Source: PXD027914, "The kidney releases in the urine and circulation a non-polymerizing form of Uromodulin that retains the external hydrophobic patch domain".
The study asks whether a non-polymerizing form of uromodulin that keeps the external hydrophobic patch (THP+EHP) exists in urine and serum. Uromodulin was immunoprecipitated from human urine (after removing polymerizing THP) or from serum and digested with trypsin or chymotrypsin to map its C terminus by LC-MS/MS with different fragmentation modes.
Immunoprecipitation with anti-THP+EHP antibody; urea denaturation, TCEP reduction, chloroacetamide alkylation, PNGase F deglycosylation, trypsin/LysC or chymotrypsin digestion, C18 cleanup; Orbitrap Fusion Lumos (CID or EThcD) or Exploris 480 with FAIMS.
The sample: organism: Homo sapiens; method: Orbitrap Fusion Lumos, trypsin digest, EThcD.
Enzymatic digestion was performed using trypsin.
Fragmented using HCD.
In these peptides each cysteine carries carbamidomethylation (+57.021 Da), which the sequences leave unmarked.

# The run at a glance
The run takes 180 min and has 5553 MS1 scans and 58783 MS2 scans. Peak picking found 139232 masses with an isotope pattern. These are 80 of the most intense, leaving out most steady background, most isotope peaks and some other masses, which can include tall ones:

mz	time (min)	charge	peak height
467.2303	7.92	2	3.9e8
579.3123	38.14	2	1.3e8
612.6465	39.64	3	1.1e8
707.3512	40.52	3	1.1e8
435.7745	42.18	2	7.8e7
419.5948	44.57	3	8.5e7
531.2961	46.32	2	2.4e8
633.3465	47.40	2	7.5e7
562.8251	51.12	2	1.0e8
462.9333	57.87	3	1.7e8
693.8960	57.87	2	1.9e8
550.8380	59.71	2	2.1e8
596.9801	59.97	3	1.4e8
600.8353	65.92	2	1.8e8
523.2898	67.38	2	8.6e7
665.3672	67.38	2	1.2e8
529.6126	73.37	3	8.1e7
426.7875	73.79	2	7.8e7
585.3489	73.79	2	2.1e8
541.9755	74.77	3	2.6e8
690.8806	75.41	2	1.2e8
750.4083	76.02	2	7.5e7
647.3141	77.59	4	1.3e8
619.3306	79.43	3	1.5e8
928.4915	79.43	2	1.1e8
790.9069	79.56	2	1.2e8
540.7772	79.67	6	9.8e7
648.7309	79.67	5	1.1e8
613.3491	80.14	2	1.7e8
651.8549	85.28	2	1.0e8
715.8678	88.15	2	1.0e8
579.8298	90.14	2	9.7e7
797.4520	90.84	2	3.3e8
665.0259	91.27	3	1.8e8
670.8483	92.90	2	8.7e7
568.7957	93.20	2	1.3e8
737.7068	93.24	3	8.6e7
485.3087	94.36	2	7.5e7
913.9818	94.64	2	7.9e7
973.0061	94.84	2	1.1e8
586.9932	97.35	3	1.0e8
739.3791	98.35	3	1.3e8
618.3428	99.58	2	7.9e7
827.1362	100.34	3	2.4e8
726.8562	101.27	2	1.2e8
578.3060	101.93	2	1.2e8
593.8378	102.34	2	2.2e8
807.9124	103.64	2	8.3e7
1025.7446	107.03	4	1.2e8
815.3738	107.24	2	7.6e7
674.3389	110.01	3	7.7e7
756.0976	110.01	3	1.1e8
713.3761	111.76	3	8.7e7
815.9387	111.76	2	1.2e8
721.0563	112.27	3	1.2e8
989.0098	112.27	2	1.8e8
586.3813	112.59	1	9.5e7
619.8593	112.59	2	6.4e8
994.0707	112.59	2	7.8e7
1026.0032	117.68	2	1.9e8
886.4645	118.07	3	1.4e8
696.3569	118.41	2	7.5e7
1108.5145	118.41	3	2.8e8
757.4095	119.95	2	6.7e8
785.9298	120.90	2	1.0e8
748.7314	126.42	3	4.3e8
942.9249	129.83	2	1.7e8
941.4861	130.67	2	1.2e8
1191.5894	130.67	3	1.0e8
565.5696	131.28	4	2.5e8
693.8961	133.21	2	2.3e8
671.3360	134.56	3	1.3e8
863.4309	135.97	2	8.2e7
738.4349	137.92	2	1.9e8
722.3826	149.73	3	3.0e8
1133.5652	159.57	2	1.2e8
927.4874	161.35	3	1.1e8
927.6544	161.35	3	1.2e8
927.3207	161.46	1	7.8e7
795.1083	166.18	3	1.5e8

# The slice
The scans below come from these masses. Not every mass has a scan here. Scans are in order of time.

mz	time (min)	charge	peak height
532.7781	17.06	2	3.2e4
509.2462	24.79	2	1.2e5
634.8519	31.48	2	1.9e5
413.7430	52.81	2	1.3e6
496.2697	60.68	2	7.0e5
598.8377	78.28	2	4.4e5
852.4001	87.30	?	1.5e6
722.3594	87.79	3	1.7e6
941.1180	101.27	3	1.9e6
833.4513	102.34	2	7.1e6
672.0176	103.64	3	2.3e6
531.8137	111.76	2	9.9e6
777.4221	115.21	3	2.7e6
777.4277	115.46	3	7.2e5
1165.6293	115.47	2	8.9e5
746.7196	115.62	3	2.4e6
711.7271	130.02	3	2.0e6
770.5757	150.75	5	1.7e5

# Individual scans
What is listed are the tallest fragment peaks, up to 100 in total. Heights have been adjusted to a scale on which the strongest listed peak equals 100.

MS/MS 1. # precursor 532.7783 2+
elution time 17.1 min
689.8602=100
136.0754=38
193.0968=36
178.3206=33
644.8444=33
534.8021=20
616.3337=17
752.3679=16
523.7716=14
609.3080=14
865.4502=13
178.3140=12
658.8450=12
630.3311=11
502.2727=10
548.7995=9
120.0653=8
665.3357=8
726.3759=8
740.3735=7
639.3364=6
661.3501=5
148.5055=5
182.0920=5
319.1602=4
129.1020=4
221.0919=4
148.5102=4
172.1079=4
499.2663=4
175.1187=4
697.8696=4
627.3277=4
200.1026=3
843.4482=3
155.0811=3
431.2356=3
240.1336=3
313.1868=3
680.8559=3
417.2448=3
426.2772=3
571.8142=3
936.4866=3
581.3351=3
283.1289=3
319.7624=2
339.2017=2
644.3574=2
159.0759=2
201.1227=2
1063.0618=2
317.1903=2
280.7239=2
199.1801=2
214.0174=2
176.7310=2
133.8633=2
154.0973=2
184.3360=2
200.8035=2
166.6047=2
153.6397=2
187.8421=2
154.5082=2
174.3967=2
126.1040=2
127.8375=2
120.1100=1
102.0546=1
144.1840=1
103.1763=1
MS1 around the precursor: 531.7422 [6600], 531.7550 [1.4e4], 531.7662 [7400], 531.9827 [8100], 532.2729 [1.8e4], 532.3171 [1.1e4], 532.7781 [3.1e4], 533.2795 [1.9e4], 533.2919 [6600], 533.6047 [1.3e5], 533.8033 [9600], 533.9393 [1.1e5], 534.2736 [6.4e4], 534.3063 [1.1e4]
What each peak is:
imm Y: 136.0754
a2: 172.1079
y1: 175.1187
b2-18: 182.0920
b2: 200.1026
b3: 313.1868
y3: 431.2356
y4: 502.2727
precursor-18^2: 523.7716
y5: 665.3357
y6: 752.3679
y7: 865.4502
y8: 936.4866
Putative peptide: QALSYAQQR
Probability correct: 0.99

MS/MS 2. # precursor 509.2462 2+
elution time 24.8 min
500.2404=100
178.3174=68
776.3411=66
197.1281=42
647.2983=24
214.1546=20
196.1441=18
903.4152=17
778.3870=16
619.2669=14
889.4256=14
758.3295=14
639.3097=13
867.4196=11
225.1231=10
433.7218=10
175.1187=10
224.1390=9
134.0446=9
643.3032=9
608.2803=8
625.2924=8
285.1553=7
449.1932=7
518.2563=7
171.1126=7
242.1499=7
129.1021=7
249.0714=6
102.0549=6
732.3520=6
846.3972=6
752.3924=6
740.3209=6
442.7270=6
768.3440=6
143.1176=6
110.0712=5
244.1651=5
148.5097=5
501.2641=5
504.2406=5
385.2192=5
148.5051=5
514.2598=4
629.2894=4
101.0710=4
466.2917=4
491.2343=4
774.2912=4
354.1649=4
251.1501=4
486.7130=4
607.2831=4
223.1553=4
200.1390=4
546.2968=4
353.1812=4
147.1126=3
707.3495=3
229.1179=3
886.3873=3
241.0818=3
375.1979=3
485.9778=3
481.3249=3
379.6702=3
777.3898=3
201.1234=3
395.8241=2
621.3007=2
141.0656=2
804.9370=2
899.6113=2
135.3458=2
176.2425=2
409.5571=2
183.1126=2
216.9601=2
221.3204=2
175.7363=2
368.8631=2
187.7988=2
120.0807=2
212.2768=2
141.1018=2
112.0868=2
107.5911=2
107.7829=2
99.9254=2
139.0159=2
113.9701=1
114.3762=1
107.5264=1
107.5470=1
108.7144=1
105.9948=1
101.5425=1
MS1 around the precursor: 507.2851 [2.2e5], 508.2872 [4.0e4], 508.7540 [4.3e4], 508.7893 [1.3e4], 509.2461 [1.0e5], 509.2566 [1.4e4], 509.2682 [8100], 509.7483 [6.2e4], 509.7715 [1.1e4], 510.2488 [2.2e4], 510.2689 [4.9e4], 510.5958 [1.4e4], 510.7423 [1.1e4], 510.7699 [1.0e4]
What each peak is:
a1: 101.0710
imm E: 102.0549
imm R-17: 112.0868
y1: 134.0446
internal LD-28: 201.1234
a2: 214.1546
b2-18: 224.1390
b2-17: 225.1231
internal LD: 229.1179
b2: 242.1499
y2: 249.0714
b3-18: 353.1812
b3-17: 354.1649
y6-18^2: 379.6702
internal RLD: 385.2192
b7-18^2: 433.7218
b7^2: 442.7270
internal ERLD: 514.2598
y4: 518.2563
y5-18: 629.2894
b5-17: 639.3097
y5: 647.2983
b6-17: 752.3924
y6-18: 758.3295
y6: 776.3411
b7-17: 867.4196
y7: 889.4256
Putative peptide: QLEERLDD
Probability correct: 0.99
Probably mixed in: LGNLDEAER (2+, m/z 508.75): b2 171.1126, y1 175.1187, b3 285.1553, y3 375.1979, y4 504.2406, y5 619.2669, y6 732.3520, y7 846.3972, y8 903.4152

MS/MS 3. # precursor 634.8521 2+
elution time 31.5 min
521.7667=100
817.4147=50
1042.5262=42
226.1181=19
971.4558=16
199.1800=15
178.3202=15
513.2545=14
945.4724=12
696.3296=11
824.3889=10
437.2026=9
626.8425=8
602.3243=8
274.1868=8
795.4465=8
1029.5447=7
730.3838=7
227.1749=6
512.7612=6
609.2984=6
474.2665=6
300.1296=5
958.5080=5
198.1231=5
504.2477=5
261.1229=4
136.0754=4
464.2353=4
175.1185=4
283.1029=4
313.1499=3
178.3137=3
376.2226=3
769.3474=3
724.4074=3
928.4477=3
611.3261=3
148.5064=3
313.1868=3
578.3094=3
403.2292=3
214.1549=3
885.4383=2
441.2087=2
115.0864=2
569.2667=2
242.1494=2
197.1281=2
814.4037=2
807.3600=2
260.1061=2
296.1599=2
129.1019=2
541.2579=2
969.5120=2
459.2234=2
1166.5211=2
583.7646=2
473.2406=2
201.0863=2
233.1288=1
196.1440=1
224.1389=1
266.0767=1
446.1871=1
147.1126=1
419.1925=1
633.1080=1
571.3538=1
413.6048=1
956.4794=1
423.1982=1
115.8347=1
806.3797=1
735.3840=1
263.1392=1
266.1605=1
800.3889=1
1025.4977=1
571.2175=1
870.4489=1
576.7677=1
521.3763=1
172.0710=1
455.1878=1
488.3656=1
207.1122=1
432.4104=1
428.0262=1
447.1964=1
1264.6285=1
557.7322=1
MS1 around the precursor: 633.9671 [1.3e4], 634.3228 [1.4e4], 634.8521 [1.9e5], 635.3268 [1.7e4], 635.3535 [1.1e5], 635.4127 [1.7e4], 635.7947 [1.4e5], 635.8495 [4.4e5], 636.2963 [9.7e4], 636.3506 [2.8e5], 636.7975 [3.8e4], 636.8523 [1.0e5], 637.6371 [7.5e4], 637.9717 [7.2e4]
What each peak is:
y1: 175.1185
internal PQ-28: 198.1231
a2: 199.1800
internal AE: 201.0863
internal PQ: 226.1181
b2: 227.1749
y2: 274.1868
internal PQS: 313.1499
y3: 403.2292
internal PQSQ: 441.2087
y8-18^2: 464.2353
y8^2: 473.2406
y4: 474.2665
y9-18^2: 512.7612
y9-17^2: 513.2545
y9^2: 521.7667
internal PQSQQ: 569.2667
y10^2: 578.3094
y5: 602.3243
y6: 730.3838
y7-17: 800.3889
y7: 817.4147
y8-17: 928.4477
y8: 945.4724
y9-17: 1025.4977
y9: 1042.5262
Putative peptide: LLPQSQQAEVR
Probability correct: 0.99
Probably mixed in: QLAYAINNVHK (2+, m/z 635.85): y1 147.1126, b2 242.1494, b3 313.1868, y5 611.3261, y6 724.4074, y7 795.4465, y8 958.5080, y9 1029.5447

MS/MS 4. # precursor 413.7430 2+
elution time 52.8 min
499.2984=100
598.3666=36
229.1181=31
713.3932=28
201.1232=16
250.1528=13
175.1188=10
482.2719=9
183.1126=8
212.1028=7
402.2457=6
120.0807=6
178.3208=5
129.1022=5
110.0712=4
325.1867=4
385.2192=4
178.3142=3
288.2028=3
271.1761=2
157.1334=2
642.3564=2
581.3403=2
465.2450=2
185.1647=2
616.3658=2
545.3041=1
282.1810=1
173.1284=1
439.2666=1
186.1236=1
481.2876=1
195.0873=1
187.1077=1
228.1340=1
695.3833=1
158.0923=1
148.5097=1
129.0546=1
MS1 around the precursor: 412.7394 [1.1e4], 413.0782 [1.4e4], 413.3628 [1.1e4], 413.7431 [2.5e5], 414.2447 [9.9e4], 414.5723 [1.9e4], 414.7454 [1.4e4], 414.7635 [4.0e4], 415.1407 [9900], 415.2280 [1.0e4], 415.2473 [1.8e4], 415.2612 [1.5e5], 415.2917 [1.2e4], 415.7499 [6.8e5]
What each peak is:
y1-17: 158.0923
y1: 175.1188
a2: 201.1232
internal PN: 212.1028
internal NI: 228.1340
b2: 229.1181
y4^2: 250.1528
y2-17: 271.1761
y2: 288.2028
internal PNI: 325.1867
y3-17: 385.2192
y3: 402.2457
y4-18: 481.2876
y4-17: 482.2719
y4: 499.2984
y5-17: 581.3403
y5: 598.3666
y6-18: 695.3833
y6: 713.3932
Putative peptide: LDVPNIR
Probability correct: 0.99

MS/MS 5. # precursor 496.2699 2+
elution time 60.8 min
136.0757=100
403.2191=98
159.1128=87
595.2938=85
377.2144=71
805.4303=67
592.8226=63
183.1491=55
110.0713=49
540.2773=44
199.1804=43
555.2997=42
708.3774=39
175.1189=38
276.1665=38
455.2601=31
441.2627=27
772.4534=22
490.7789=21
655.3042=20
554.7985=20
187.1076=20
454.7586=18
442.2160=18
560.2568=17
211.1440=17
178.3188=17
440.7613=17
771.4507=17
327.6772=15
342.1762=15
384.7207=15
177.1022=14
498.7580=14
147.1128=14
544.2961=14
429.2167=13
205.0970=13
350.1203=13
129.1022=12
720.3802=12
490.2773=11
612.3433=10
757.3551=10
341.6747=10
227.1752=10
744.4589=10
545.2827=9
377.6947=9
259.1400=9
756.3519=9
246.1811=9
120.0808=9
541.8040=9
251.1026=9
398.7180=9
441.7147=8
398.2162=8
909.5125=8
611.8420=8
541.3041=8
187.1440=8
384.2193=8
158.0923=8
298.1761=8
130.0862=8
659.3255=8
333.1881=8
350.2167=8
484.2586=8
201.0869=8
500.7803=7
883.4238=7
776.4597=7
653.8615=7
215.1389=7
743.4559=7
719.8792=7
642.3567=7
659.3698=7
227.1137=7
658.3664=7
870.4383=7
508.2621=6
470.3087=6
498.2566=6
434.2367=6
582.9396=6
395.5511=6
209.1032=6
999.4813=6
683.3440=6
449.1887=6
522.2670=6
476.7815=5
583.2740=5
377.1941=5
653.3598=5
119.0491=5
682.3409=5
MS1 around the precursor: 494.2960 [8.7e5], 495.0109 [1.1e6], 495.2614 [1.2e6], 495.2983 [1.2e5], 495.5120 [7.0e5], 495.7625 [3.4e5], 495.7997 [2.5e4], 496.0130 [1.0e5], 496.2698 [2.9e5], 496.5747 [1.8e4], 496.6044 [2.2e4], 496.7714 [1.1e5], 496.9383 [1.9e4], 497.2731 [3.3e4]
What each peak is:
y1-18: 129.1022
y1-17: 130.0862
y1: 147.1128
a2: 159.1128
b2: 187.1076
y2: 246.1811
internal PIS: 298.1761
internal SMM: 350.1203
y7^2: 403.2191
internal PISM: 429.2167
internal SMMV: 449.1887
y4: 508.2621
internal PISMM: 560.2568
y5: 595.2938
internal PISMMV: 659.3255
y6: 708.3774
y7: 805.4303
Putative peptide: SVPISMMVK
Probability correct: 0.99
Probably mixed in: LISRPGFHAELTDYTTR (4+, m/z 495.01): y1 175.1189, b2 227.1752, y2 276.1665, y3 377.2144, b4 470.3087, y4 540.2773, y5 655.3042, y6 756.3519, b7 771.4507

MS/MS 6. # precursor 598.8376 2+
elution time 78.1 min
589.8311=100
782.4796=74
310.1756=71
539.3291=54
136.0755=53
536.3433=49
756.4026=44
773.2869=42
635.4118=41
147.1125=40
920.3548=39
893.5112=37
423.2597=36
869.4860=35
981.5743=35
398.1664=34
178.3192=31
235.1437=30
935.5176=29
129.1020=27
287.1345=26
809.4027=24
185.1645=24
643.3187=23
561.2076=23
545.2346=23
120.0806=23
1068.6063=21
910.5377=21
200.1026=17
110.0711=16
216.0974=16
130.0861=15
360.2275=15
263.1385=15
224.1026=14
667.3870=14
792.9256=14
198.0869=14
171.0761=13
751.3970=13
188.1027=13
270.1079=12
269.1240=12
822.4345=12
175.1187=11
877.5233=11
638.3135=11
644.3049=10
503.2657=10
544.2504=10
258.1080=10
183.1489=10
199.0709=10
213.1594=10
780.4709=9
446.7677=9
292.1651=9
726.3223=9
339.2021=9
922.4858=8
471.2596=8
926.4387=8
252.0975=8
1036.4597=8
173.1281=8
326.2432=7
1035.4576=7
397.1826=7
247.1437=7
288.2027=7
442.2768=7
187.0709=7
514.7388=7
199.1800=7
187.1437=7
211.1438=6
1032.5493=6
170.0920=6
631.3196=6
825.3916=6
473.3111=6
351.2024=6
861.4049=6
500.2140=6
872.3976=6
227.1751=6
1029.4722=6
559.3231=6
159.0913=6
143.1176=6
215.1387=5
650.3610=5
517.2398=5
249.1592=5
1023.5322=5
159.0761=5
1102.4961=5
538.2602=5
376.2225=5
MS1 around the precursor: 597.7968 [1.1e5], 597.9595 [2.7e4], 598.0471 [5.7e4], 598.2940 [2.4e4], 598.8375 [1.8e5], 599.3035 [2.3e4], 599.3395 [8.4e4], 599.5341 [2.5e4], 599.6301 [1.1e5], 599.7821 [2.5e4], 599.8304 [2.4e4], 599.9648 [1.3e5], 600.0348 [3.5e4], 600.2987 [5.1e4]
What each peak is:
imm F: 120.0806
y1-18: 129.1020
y1-17: 130.0861
imm Y: 136.0755
y1: 147.1125
internal SA: 159.0761
internal VL-28: 185.1645
a2: 188.1027
b2-18: 198.0869
b2-17: 199.0709
internal LL-28: 199.1800
internal AQ: 200.1026
internal VL: 213.1594
b2: 216.0974
internal LL: 227.1751
internal FV: 247.1437
b3-18: 269.1240
b3-17: 270.1079
b3: 287.1345
y2-18: 292.1651
y2: 310.1756
internal VLL: 326.2432
internal FVL: 360.2275
b4-18: 397.1826
b4-17: 398.1664
y3: 423.2597
internal FVLL: 473.3111
y4: 536.3433
b5-18: 544.2504
b5-17: 545.2346
precursor-18^2: 589.8311
y5: 635.4118
b6-18: 643.3187
b6-17: 644.3049
b7-18: 756.4026
y6: 782.4796
b8-18: 869.4860
y7-17: 893.5112
y7: 910.5377
y8: 981.5743
b9-18: 1032.5493
y9: 1068.6063
Putative peptide: QSAQFVLLYK
Probability correct: 0.99
Probably mixed in: RCEDPDFPLQPPIGR (3+, m/z 599.63): y1 175.1187, y4 442.2768, y5 539.3291, b4 561.2076, y6 667.3870, b6 773.2869, y7 780.4709, y8 877.5233, b7 920.3548

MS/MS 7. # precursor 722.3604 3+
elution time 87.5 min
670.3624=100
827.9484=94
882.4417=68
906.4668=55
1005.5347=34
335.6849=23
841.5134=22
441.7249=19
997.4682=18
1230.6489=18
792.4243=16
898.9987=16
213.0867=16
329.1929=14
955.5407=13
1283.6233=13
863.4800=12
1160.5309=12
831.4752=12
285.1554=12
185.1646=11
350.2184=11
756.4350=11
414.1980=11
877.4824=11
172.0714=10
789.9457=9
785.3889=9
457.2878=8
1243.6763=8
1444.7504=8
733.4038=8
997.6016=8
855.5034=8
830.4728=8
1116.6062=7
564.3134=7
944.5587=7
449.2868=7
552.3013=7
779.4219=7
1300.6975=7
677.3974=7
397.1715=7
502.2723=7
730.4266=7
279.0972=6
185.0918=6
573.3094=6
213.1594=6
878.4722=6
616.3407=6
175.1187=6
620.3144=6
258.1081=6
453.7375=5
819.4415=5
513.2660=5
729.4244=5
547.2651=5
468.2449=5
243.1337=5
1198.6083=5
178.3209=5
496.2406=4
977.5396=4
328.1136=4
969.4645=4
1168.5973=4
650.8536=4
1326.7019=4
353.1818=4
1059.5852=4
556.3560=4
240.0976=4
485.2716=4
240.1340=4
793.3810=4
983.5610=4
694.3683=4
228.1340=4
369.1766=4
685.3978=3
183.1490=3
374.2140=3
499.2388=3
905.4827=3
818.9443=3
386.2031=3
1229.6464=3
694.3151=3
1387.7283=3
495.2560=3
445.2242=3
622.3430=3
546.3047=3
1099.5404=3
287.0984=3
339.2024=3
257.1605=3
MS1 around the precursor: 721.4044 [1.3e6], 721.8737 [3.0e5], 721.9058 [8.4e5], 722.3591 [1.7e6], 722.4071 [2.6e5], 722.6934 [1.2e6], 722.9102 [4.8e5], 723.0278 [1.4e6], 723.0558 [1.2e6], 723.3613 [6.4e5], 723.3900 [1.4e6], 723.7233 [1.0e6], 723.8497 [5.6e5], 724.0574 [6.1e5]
What each peak is:
y1: 175.1187
internal DP-28: 185.0918
a2: 185.1646
internal DP: 213.0867
b2: 213.1594
internal YD: 279.0972
internal DPD: 328.1136
y6^2: 335.6849
b6^2: 339.2024
b3: 350.2184
y3: 374.2140
y8^2: 441.7249
b8-17^2: 445.2242
b4: 449.2868
b8^2: 453.7375
y9^2: 499.2388
y4: 502.2723
b5-18: 546.3047
b5: 564.3134
y5: 573.3094
y6: 670.3624
b6: 677.3974
y7: 785.3889
b7: 792.4243
a8: 878.4722
y8: 882.4417
b8: 906.4668
a9: 977.5396
y9: 997.4682
b9: 1005.5347
y10: 1160.5309
b10: 1168.5973
b11: 1283.6233
Putative peptide: VLHVDLDNVYDPDPAQQAR
Probability correct: 0.99
Probably mixed in: LVNGDLTLAEGAIR (2+, m/z 721.41): y6 616.3407, y7 729.4244, y8 830.4728, y12 1229.6464

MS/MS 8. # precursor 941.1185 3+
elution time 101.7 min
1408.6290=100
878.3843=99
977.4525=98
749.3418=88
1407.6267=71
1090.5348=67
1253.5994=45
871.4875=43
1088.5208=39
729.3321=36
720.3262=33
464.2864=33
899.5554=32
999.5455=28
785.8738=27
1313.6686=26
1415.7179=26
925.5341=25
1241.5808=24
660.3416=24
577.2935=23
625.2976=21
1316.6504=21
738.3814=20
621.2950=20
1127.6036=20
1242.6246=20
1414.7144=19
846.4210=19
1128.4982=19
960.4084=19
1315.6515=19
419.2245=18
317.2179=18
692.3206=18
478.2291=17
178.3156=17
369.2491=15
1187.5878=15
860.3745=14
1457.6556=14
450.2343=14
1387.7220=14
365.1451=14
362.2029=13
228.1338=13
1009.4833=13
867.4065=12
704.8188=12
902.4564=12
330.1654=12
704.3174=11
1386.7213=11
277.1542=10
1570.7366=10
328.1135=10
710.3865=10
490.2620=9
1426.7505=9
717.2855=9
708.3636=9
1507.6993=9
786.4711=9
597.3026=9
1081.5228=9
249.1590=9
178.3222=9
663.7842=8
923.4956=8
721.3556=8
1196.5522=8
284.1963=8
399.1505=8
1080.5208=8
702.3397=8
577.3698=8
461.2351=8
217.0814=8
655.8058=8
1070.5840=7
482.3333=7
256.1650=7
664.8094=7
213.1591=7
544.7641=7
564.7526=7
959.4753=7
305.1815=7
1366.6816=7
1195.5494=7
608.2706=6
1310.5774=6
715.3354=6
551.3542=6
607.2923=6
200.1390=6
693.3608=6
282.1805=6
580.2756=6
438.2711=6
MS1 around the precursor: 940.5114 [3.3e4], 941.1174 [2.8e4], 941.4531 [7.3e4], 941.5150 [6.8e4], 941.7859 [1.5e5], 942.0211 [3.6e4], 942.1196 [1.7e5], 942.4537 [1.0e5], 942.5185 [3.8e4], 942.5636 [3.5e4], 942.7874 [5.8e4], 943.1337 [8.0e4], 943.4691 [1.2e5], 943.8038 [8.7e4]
What each peak is:
b10^2: 544.7641
y6: 660.3416
b6: 702.3397
y12^2: 704.3174
y12^2 M+1: 704.8188
y7: 846.4210
y15^2: 867.4065
b8: 902.4564
b9: 959.4753
y8: 1009.4833
y9: 1080.5208
y9 M+1: 1081.5228
b10: 1088.5208
b11: 1187.5878
y10: 1195.5494
y10 M+1: 1196.5522
y11: 1310.5774
b12: 1315.6515
b12 M+1: 1316.6504
a13: 1386.7213
a13 M+1: 1387.7220
y12: 1407.6267
y12 M+1: 1408.6290
b13: 1414.7144
b13 M+1: 1415.7179
Putative peptide: SRIETDSLGEVQVPDDAYWGAQTQR
Probability correct: 0.99
Probably mixed in: VLAATLADGAGAPGEIIGASK (2+, m/z 941.52): b2 213.1591, b3 284.1963, y3 305.1815, y4 362.2029, y9 871.4875, y11 999.5455, y12 1070.5840, y13 1127.6036, y14 1242.6246, y15 1313.6686, y16 1426.7505

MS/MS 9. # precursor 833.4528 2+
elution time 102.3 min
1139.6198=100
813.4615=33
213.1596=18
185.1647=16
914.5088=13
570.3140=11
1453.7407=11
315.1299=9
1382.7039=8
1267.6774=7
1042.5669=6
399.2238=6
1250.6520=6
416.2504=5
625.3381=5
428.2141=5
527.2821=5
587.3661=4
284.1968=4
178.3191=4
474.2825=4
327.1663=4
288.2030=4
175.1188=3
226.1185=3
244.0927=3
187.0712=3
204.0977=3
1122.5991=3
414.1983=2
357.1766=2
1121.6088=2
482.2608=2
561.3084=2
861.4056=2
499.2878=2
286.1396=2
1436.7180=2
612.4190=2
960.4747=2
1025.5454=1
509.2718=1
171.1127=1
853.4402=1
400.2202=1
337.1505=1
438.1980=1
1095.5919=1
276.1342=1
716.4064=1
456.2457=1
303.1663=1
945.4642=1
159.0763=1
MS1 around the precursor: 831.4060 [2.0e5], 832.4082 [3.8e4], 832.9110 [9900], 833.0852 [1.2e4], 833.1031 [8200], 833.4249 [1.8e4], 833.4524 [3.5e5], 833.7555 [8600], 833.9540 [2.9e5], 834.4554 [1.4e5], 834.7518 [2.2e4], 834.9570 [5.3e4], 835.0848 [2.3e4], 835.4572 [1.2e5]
What each peak is:
internal AD-28: 159.0763
internal VA: 171.1127
y1: 175.1188
a2: 185.1647
internal AD: 187.0712
b2: 213.1596
internal QP: 226.1185
internal DQ: 244.0927
b3: 284.1968
internal VAD: 286.1396
y2: 288.2030
internal ADQ: 315.1299
internal PQT: 327.1663
b4: 399.2238
internal VADQ: 414.1983
y3: 474.2825
a5: 499.2878
b5-18: 509.2718
b5: 527.2821
y9-18^2: 561.3084
y9^2: 570.3140
y4: 587.3661
y10-18^2: 625.3381
y5: 716.4064
y6: 813.4615
b8: 853.4402
y7: 914.5088
y8-17: 1025.5454
y8: 1042.5669
y9-18: 1121.6088
y9-17: 1122.5991
y9: 1139.6198
y10-17: 1250.6520
y10: 1267.6774
y11: 1382.7039
y12-17: 1436.7180
y12: 1453.7407
Putative peptide: LVADQPQTPELWLR
Probability correct: 0.99

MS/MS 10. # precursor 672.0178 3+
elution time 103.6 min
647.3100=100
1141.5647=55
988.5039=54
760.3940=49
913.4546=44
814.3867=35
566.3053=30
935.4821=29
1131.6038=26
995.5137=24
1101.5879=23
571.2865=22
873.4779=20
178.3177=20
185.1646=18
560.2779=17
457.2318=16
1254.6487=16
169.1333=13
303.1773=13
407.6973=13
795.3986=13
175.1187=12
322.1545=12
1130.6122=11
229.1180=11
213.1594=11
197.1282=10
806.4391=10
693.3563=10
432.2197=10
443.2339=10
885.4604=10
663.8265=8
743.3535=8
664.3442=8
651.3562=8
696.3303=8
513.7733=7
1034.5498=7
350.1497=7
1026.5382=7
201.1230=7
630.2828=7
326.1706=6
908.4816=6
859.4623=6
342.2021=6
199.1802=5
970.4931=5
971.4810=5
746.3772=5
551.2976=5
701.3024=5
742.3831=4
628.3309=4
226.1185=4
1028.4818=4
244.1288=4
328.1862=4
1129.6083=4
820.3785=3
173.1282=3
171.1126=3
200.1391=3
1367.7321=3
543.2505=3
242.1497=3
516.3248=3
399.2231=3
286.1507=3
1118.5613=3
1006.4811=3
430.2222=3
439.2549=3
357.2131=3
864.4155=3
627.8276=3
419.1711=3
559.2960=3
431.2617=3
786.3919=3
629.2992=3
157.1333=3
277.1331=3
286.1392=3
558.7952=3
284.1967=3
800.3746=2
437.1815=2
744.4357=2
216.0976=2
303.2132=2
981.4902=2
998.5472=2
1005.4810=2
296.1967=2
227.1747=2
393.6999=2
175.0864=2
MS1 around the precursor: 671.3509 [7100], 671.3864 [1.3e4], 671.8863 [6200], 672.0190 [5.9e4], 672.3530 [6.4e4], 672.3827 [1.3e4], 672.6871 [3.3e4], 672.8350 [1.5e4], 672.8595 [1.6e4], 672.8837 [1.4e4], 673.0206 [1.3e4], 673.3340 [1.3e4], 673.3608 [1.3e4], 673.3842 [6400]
What each peak is: nothing assigned
Putative peptide: unassigned

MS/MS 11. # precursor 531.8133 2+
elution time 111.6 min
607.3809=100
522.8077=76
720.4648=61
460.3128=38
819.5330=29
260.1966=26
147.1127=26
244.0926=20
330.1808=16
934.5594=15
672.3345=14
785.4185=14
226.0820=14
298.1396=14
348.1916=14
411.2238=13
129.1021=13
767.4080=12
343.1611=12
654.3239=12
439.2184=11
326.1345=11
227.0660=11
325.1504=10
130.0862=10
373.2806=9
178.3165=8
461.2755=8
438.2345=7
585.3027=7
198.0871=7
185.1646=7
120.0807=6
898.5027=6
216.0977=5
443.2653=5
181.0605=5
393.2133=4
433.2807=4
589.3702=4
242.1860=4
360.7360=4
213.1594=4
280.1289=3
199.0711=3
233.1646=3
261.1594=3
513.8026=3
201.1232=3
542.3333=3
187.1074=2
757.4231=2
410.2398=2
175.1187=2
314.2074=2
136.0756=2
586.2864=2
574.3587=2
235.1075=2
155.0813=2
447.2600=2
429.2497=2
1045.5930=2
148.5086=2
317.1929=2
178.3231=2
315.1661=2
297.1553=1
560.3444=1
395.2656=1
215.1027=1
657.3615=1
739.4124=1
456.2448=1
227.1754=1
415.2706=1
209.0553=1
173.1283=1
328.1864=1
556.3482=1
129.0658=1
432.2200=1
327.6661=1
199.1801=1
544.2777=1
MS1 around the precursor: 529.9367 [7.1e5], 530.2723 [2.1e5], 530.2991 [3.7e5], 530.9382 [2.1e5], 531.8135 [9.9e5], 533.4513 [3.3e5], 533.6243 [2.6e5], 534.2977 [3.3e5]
What each peak is:
imm F: 120.0807
y1-18: 129.1021
y1-17: 130.0862
y1: 147.1127
internal SL-28: 173.1283
internal VI-28: 185.1646
internal DV-28: 187.1074
internal LL-28: 199.1801
internal SL: 201.1232
internal VI: 213.1594
internal DV: 215.1027
a2: 216.0977
b2-18: 226.0820
b2-17: 227.0660
internal LL: 227.1754
internal IF-28: 233.1646
internal FS: 235.1075
y2-18: 242.1860
b2: 244.0926
y2: 260.1966
internal IF: 261.1594
internal SLL: 314.2074
a3: 315.1661
b3-18: 325.1504
b3-17: 326.1345
internal DVI: 328.1864
internal IFS-18: 330.1808
b3: 343.1611
internal IFS: 348.1916
y6^2: 360.7360
y3: 373.2806
b4-18: 438.2345
b4-17: 439.2184
internal VIFS: 447.2600
b4: 456.2448
y4: 460.3128
internal IFSL: 461.2755
precursor-18^2: 522.8077
b5-18: 585.3027
b5-17: 586.2864
y5-18: 589.3702
y5: 607.3809
b6-18: 672.3345
y6: 720.4648
b7-18: 785.4185
y7: 819.5330
b8-18: 898.5027
y8: 934.5594
Putative peptide: QDVIFSLLK
Probability correct: 0.99

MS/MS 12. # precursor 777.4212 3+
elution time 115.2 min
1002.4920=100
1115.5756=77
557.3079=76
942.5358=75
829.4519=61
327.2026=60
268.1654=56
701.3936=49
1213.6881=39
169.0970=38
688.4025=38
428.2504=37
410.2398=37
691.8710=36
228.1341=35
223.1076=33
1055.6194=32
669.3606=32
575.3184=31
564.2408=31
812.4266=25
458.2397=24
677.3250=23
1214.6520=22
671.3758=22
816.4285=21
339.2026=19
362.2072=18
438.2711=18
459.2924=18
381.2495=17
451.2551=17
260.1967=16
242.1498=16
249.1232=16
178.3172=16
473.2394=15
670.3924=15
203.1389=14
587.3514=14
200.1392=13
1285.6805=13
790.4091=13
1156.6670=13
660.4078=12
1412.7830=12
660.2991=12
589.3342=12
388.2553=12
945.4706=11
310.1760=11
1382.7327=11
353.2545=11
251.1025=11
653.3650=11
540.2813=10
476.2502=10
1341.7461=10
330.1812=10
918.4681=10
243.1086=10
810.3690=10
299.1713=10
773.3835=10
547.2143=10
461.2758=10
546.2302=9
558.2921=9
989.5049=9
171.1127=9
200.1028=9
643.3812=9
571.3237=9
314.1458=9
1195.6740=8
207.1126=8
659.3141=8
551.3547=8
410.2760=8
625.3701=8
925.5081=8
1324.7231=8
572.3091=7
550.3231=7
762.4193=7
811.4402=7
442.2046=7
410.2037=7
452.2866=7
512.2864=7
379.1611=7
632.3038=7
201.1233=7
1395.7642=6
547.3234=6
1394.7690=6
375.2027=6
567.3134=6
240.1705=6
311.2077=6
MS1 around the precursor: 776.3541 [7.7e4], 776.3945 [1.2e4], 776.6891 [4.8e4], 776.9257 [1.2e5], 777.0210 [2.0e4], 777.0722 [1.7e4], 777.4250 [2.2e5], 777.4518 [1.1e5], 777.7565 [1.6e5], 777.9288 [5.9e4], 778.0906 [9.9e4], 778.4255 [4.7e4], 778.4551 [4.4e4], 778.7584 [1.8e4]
What each peak is:
a2: 223.1076
b2: 251.1025
y2: 260.1967
internal NAL: 299.1713
internal QNA: 314.1458
b3: 379.1611
y3: 388.2553
internal QNQA: 442.2046
y4: 459.2924
b5-18: 546.2302
b5-17: 547.2143
b5: 564.2408
y5: 587.3514
b6-18: 659.3141
b6-17: 660.2991
y12^2: 671.3758
b6: 677.3250
y6: 701.3936
y14-17^2: 762.4193
b7-17: 773.3835
b7: 790.4091
y7-17: 812.4266
y7: 829.4519
b8: 918.4681
y8-17: 925.5081
y8: 942.5358
b9: 989.5049
y9: 1055.6194
y10: 1156.6670
y11-18: 1195.6740
y11: 1213.6881
y12-17: 1324.7231
y12: 1341.7461
y13-18: 1394.7690
y13-17: 1395.7642
y13: 1412.7830
Putative peptide: SYQNALLQAQGTLLQNQAQLK
Probability correct: 0.99
Probably mixed in: VAPAVLGEFPVYYK (2+, m/z 776.93): b2 171.1127, b3 268.1654, y2 310.1760, b4 339.2026, b5 438.2711, y3 473.2394, b6 551.3547, y4 572.3091, y5 669.3606, y6 816.4285, y7 945.4706, y8 1002.4920, y9 1115.5756, y10 1214.6520, y11 1285.6805, y12 1382.7327

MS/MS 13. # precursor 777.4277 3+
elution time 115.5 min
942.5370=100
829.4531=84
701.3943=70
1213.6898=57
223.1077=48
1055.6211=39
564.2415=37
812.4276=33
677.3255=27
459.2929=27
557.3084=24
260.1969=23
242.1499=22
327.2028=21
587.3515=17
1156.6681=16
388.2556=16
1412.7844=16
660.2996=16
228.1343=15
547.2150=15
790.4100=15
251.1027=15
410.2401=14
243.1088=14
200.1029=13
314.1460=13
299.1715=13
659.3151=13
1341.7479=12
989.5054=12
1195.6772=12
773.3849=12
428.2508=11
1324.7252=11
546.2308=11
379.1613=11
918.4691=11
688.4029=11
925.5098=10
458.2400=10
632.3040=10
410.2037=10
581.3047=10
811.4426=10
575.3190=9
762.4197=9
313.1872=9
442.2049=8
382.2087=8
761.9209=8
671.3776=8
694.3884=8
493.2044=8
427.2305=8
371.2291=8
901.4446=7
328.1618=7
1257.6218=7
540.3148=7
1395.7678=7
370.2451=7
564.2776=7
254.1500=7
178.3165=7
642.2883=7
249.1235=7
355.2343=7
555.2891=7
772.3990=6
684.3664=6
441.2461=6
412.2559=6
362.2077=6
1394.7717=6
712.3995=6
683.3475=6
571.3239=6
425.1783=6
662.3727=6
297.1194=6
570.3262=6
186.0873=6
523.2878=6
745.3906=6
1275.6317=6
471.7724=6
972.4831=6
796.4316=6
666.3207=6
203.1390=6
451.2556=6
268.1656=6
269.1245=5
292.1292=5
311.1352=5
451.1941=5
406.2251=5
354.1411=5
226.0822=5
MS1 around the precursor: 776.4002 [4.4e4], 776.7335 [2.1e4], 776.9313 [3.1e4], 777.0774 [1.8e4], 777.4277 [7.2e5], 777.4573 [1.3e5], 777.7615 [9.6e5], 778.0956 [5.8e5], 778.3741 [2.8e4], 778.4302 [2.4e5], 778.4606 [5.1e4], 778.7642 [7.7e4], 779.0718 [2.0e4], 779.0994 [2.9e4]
Same precursor as scan 12 and at about the same time. The peaks in common include that scan's y7, y8, y9, y10, y11, y12, y12^2 and y13.
What each peak is:
internal NA: 186.0873
internal QA: 200.1029
a2: 223.1077
internal LQ: 242.1499
internal QN: 243.1088
b2: 251.1027
y2: 260.1969
internal YQ: 292.1292
internal NAL: 299.1715
internal LQA: 313.1872
internal QNA: 314.1460
internal QAQ: 328.1618
internal LLQ: 355.2343
y3-18: 370.2451
y3-17: 371.2291
b3: 379.1613
y3: 388.2556
internal NALL: 412.2559
internal QNAL: 427.2305
internal LQAQ: 441.2461
internal QNQA: 442.2049
y4: 459.2929
y8^2: 471.7724
b4: 493.2044
b5-18: 546.2308
b5-17: 547.2150
b5: 564.2415
y5-17: 570.3262
y5: 587.3515
b6-18: 659.3151
b6-17: 660.2996
y12-18^2: 662.3727
y12^2: 671.3776
b6: 677.3255
y6-17: 684.3664
y6: 701.3943
y14-18^2: 761.9209
y14-17^2: 762.4197
b7-18: 772.3990
b7-17: 773.3849
b7: 790.4100
y7-17: 812.4276
y7: 829.4531
b8-17: 901.4446
b8: 918.4691
y8-17: 925.5098
y8: 942.5370
b9-17: 972.4831
b9: 989.5054
y9: 1055.6211
y10: 1156.6681
y11-18: 1195.6772
y11: 1213.6898
b12-18: 1257.6218
b12: 1275.6317
y12-17: 1324.7252
y12: 1341.7479
y13-18: 1394.7717
y13-17: 1395.7678
y13: 1412.7844
Putative peptide: SYQNALLQAQGTLLQNQAQLK
Probability correct: 0.90

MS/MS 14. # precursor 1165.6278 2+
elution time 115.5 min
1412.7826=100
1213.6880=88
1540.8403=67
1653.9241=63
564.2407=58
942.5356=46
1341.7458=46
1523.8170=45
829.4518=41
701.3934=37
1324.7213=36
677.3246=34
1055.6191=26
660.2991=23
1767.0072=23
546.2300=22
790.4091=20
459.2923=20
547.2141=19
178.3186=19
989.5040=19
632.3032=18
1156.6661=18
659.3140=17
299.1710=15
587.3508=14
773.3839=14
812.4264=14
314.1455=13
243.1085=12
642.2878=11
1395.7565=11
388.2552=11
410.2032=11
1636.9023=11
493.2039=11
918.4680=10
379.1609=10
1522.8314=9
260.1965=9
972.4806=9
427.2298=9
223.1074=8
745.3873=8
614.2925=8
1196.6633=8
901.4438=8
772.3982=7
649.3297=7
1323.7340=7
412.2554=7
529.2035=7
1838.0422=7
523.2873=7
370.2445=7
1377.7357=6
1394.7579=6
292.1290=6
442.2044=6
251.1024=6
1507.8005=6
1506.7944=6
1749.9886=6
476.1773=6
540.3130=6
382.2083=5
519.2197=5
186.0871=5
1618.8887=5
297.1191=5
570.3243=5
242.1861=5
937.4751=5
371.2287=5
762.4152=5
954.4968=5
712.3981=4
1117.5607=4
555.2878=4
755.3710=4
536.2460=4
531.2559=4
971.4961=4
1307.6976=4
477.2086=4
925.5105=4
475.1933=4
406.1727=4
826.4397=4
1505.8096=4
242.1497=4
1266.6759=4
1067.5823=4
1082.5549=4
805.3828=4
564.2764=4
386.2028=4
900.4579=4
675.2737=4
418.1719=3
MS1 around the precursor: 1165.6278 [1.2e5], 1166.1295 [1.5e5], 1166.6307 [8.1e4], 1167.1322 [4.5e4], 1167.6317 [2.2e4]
Same neutral mass as scan 12, at another charge and at about the same time. Recurring here: scan 12's y6, y7, y8, y9, y10, y11, y12 and y13.
What each peak is:
internal NA: 186.0871
a2: 223.1074
internal LQ: 242.1497
y2-18: 242.1861
internal QN: 243.1085
b2: 251.1024
y2: 260.1965
internal YQ: 292.1290
internal NAL: 299.1710
internal QNA: 314.1455
y3-18: 370.2445
y3-17: 371.2287
b3: 379.1609
y3: 388.2552
internal YQN: 406.1727
internal NALL: 412.2554
internal QNAL: 427.2298
internal QNQA: 442.2044
y4: 459.2923
b4-18: 475.1933
b4-17: 476.1773
internal YQNA: 477.2086
b4: 493.2039
a5: 536.2460
b5-18: 546.2300
b5-17: 547.2141
b5: 564.2407
y5-17: 570.3243
y5: 587.3508
a6: 649.3297
b6-18: 659.3140
b6-17: 660.2991
b6: 677.3246
y6: 701.3934
y14-17^2: 762.4152
b7-18: 772.3982
b7-17: 773.3839
b7: 790.4091
y7-17: 812.4264
y7: 829.4518
b8-18: 900.4579
b8-17: 901.4438
b8: 918.4680
y8-17: 925.5105
y8: 942.5356
b9-18: 971.4961
b9-17: 972.4806
b9: 989.5040
y9: 1055.6191
b10: 1117.5607
y10: 1156.6661
y11-17: 1196.6633
y11: 1213.6880
y12-18: 1323.7340
y12-17: 1324.7213
y12: 1341.7458
y13-17: 1395.7565
y13: 1412.7826
y14-18: 1522.8314
y14-17: 1523.8170
y14: 1540.8403
y15-17: 1636.9023
y15: 1653.9241
y16-17: 1749.9886
y16: 1767.0072
y17: 1838.0422
Putative peptide: SYQNALLQAQGTLLQNQAQLK
Probability correct: 0.99

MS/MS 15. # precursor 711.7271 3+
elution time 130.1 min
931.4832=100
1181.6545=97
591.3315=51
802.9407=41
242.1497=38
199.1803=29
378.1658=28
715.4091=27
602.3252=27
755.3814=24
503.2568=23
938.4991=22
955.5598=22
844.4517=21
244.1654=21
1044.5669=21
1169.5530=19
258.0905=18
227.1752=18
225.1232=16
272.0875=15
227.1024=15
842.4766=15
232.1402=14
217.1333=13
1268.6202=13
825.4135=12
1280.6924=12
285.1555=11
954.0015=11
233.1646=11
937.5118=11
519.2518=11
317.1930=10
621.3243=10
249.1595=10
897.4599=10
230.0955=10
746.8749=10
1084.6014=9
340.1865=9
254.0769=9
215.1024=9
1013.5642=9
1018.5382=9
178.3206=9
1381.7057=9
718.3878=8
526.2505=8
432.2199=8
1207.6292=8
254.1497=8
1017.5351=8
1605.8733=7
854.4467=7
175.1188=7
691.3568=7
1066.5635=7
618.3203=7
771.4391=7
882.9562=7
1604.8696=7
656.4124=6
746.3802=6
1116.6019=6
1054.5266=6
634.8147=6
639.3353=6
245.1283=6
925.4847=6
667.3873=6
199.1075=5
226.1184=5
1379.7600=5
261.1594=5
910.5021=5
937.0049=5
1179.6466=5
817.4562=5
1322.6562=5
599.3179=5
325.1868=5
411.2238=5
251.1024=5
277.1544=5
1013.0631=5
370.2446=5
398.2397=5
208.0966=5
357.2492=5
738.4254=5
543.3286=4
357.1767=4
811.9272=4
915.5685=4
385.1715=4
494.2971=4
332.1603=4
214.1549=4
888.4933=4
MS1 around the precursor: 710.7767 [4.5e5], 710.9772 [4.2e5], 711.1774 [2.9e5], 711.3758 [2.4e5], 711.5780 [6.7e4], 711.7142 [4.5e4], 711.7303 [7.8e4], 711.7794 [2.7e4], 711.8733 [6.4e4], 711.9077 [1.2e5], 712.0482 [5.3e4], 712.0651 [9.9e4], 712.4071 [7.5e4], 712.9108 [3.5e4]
What each peak is:
y1: 175.1188
a2: 199.1803
b2: 227.1752
y2: 232.1402
b5-17: 494.2971
y5: 519.2518
y6: 618.3203
y12^2: 634.8147
y13^2: 691.3568
y14-18^2: 746.3802
y14-17^2: 746.8749
y7: 755.3814
y15^2: 811.9272
y8: 854.4467
y17^2: 897.4599
y9: 925.4847
y18^2: 954.0015
y10: 1054.5266
y11: 1169.5530
y12: 1268.6202
y13: 1381.7057
Putative peptide: LILGNIQLVDEAVHVTADGR
Probability correct: 0.99
Probably mixed in: VDYLSELVADAAR (2+, m/z 711.37): b2 215.1024, y3 317.1930, b3 378.1658, y4 432.2199, y5 503.2568, y6 602.3252, y7 715.4091, y8 844.4517, y9 931.4832, y10 1044.5669, y11 1207.6292, y12 1322.6562

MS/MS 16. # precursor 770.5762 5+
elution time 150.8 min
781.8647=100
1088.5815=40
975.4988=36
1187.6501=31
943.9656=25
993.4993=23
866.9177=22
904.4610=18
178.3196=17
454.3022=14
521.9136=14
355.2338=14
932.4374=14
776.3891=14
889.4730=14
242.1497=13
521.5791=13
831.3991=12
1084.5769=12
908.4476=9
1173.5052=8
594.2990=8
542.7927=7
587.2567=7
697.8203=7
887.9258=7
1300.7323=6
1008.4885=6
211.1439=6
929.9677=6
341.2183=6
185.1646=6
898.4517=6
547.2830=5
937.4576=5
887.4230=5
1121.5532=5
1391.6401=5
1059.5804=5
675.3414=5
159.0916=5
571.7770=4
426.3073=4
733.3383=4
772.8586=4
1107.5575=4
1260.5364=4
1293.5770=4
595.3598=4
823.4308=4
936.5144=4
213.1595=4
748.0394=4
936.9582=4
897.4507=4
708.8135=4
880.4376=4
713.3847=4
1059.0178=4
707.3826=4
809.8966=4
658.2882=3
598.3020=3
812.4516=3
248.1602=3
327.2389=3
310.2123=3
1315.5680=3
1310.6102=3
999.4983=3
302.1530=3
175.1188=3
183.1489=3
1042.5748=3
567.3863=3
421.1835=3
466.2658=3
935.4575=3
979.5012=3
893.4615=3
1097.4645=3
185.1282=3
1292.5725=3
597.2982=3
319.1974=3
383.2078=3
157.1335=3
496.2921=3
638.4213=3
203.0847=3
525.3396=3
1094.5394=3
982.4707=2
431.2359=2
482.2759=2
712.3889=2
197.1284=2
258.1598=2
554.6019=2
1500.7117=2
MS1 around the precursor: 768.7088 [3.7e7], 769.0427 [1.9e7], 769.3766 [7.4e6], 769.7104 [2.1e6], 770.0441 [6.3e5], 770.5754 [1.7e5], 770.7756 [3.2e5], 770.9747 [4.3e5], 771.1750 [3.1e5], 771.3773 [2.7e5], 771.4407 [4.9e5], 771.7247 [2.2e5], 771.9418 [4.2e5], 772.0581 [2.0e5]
What each peak is:
imm W: 159.0916
a2: 183.1489
b2: 211.1439
y2: 248.1602
internal AVM: 302.1530
b3: 310.2123
y3: 319.1974
internal PVW: 383.2078
internal PAHD: 421.1835
y4: 466.2658
internal PVWV: 482.2759
b4: 496.2921
y13^3: 521.5791
y13^3 M+1: 521.9136
y14^3: 554.6019
y9^2: 571.7770
b5: 595.3598
y11^2: 697.8203
y12^2: 733.3383
y13-18^2: 772.8586
y13^2: 781.8647
y14^2: 831.3991
y15^2: 866.9177
b16^2: 908.4476
y16^2: 932.4374
b17-17^2: 935.4575
b17^2: 943.9656
b18^2: 993.4993
y18-18^2: 1008.4885
b9: 1042.5748
b19^2: 1059.0178
b20^2: 1094.5394
Putative peptide: LPVWVANYVLMHYGDGAVMAVPAHDERDFEFATK
Probability correct: 0.99
Probably mixed in: GAIIVLADDIEATLK (2+, m/z 771.44): b3 242.1497, b4 355.2338, b5 454.3022, b6 567.3863, b7 638.4213, y8 904.4610, y9 975.4988, y10 1088.5815, y11 1187.6501, y12 1300.7323

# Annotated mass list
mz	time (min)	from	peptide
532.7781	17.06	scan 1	QALSYAQQR
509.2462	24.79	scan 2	QLEERLDD
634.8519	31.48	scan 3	LLPQSQQAEVR
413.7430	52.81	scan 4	LDVPNIR
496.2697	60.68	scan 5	SVPISMMVK
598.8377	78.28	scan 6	QSAQFVLLYK
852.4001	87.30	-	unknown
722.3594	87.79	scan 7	VLHVDLDNVYDPDPAQQAR
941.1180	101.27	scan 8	SRIETDSLGEVQVPDDAYWGAQTQR
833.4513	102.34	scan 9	LVADQPQTPELWLR
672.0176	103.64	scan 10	unknown
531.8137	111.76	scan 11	QDVIFSLLK
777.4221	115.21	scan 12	SYQNALLQAQGTLLQNQAQLK
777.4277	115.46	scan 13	SYQNALLQAQGTLLQNQAQLK
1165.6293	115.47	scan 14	SYQNALLQAQGTLLQNQAQLK
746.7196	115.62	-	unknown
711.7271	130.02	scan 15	LILGNIQLVDEAVHVTADGR
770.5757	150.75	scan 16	LPVWVANYVLMHYGDGAVMAVPAHDERDFEFATK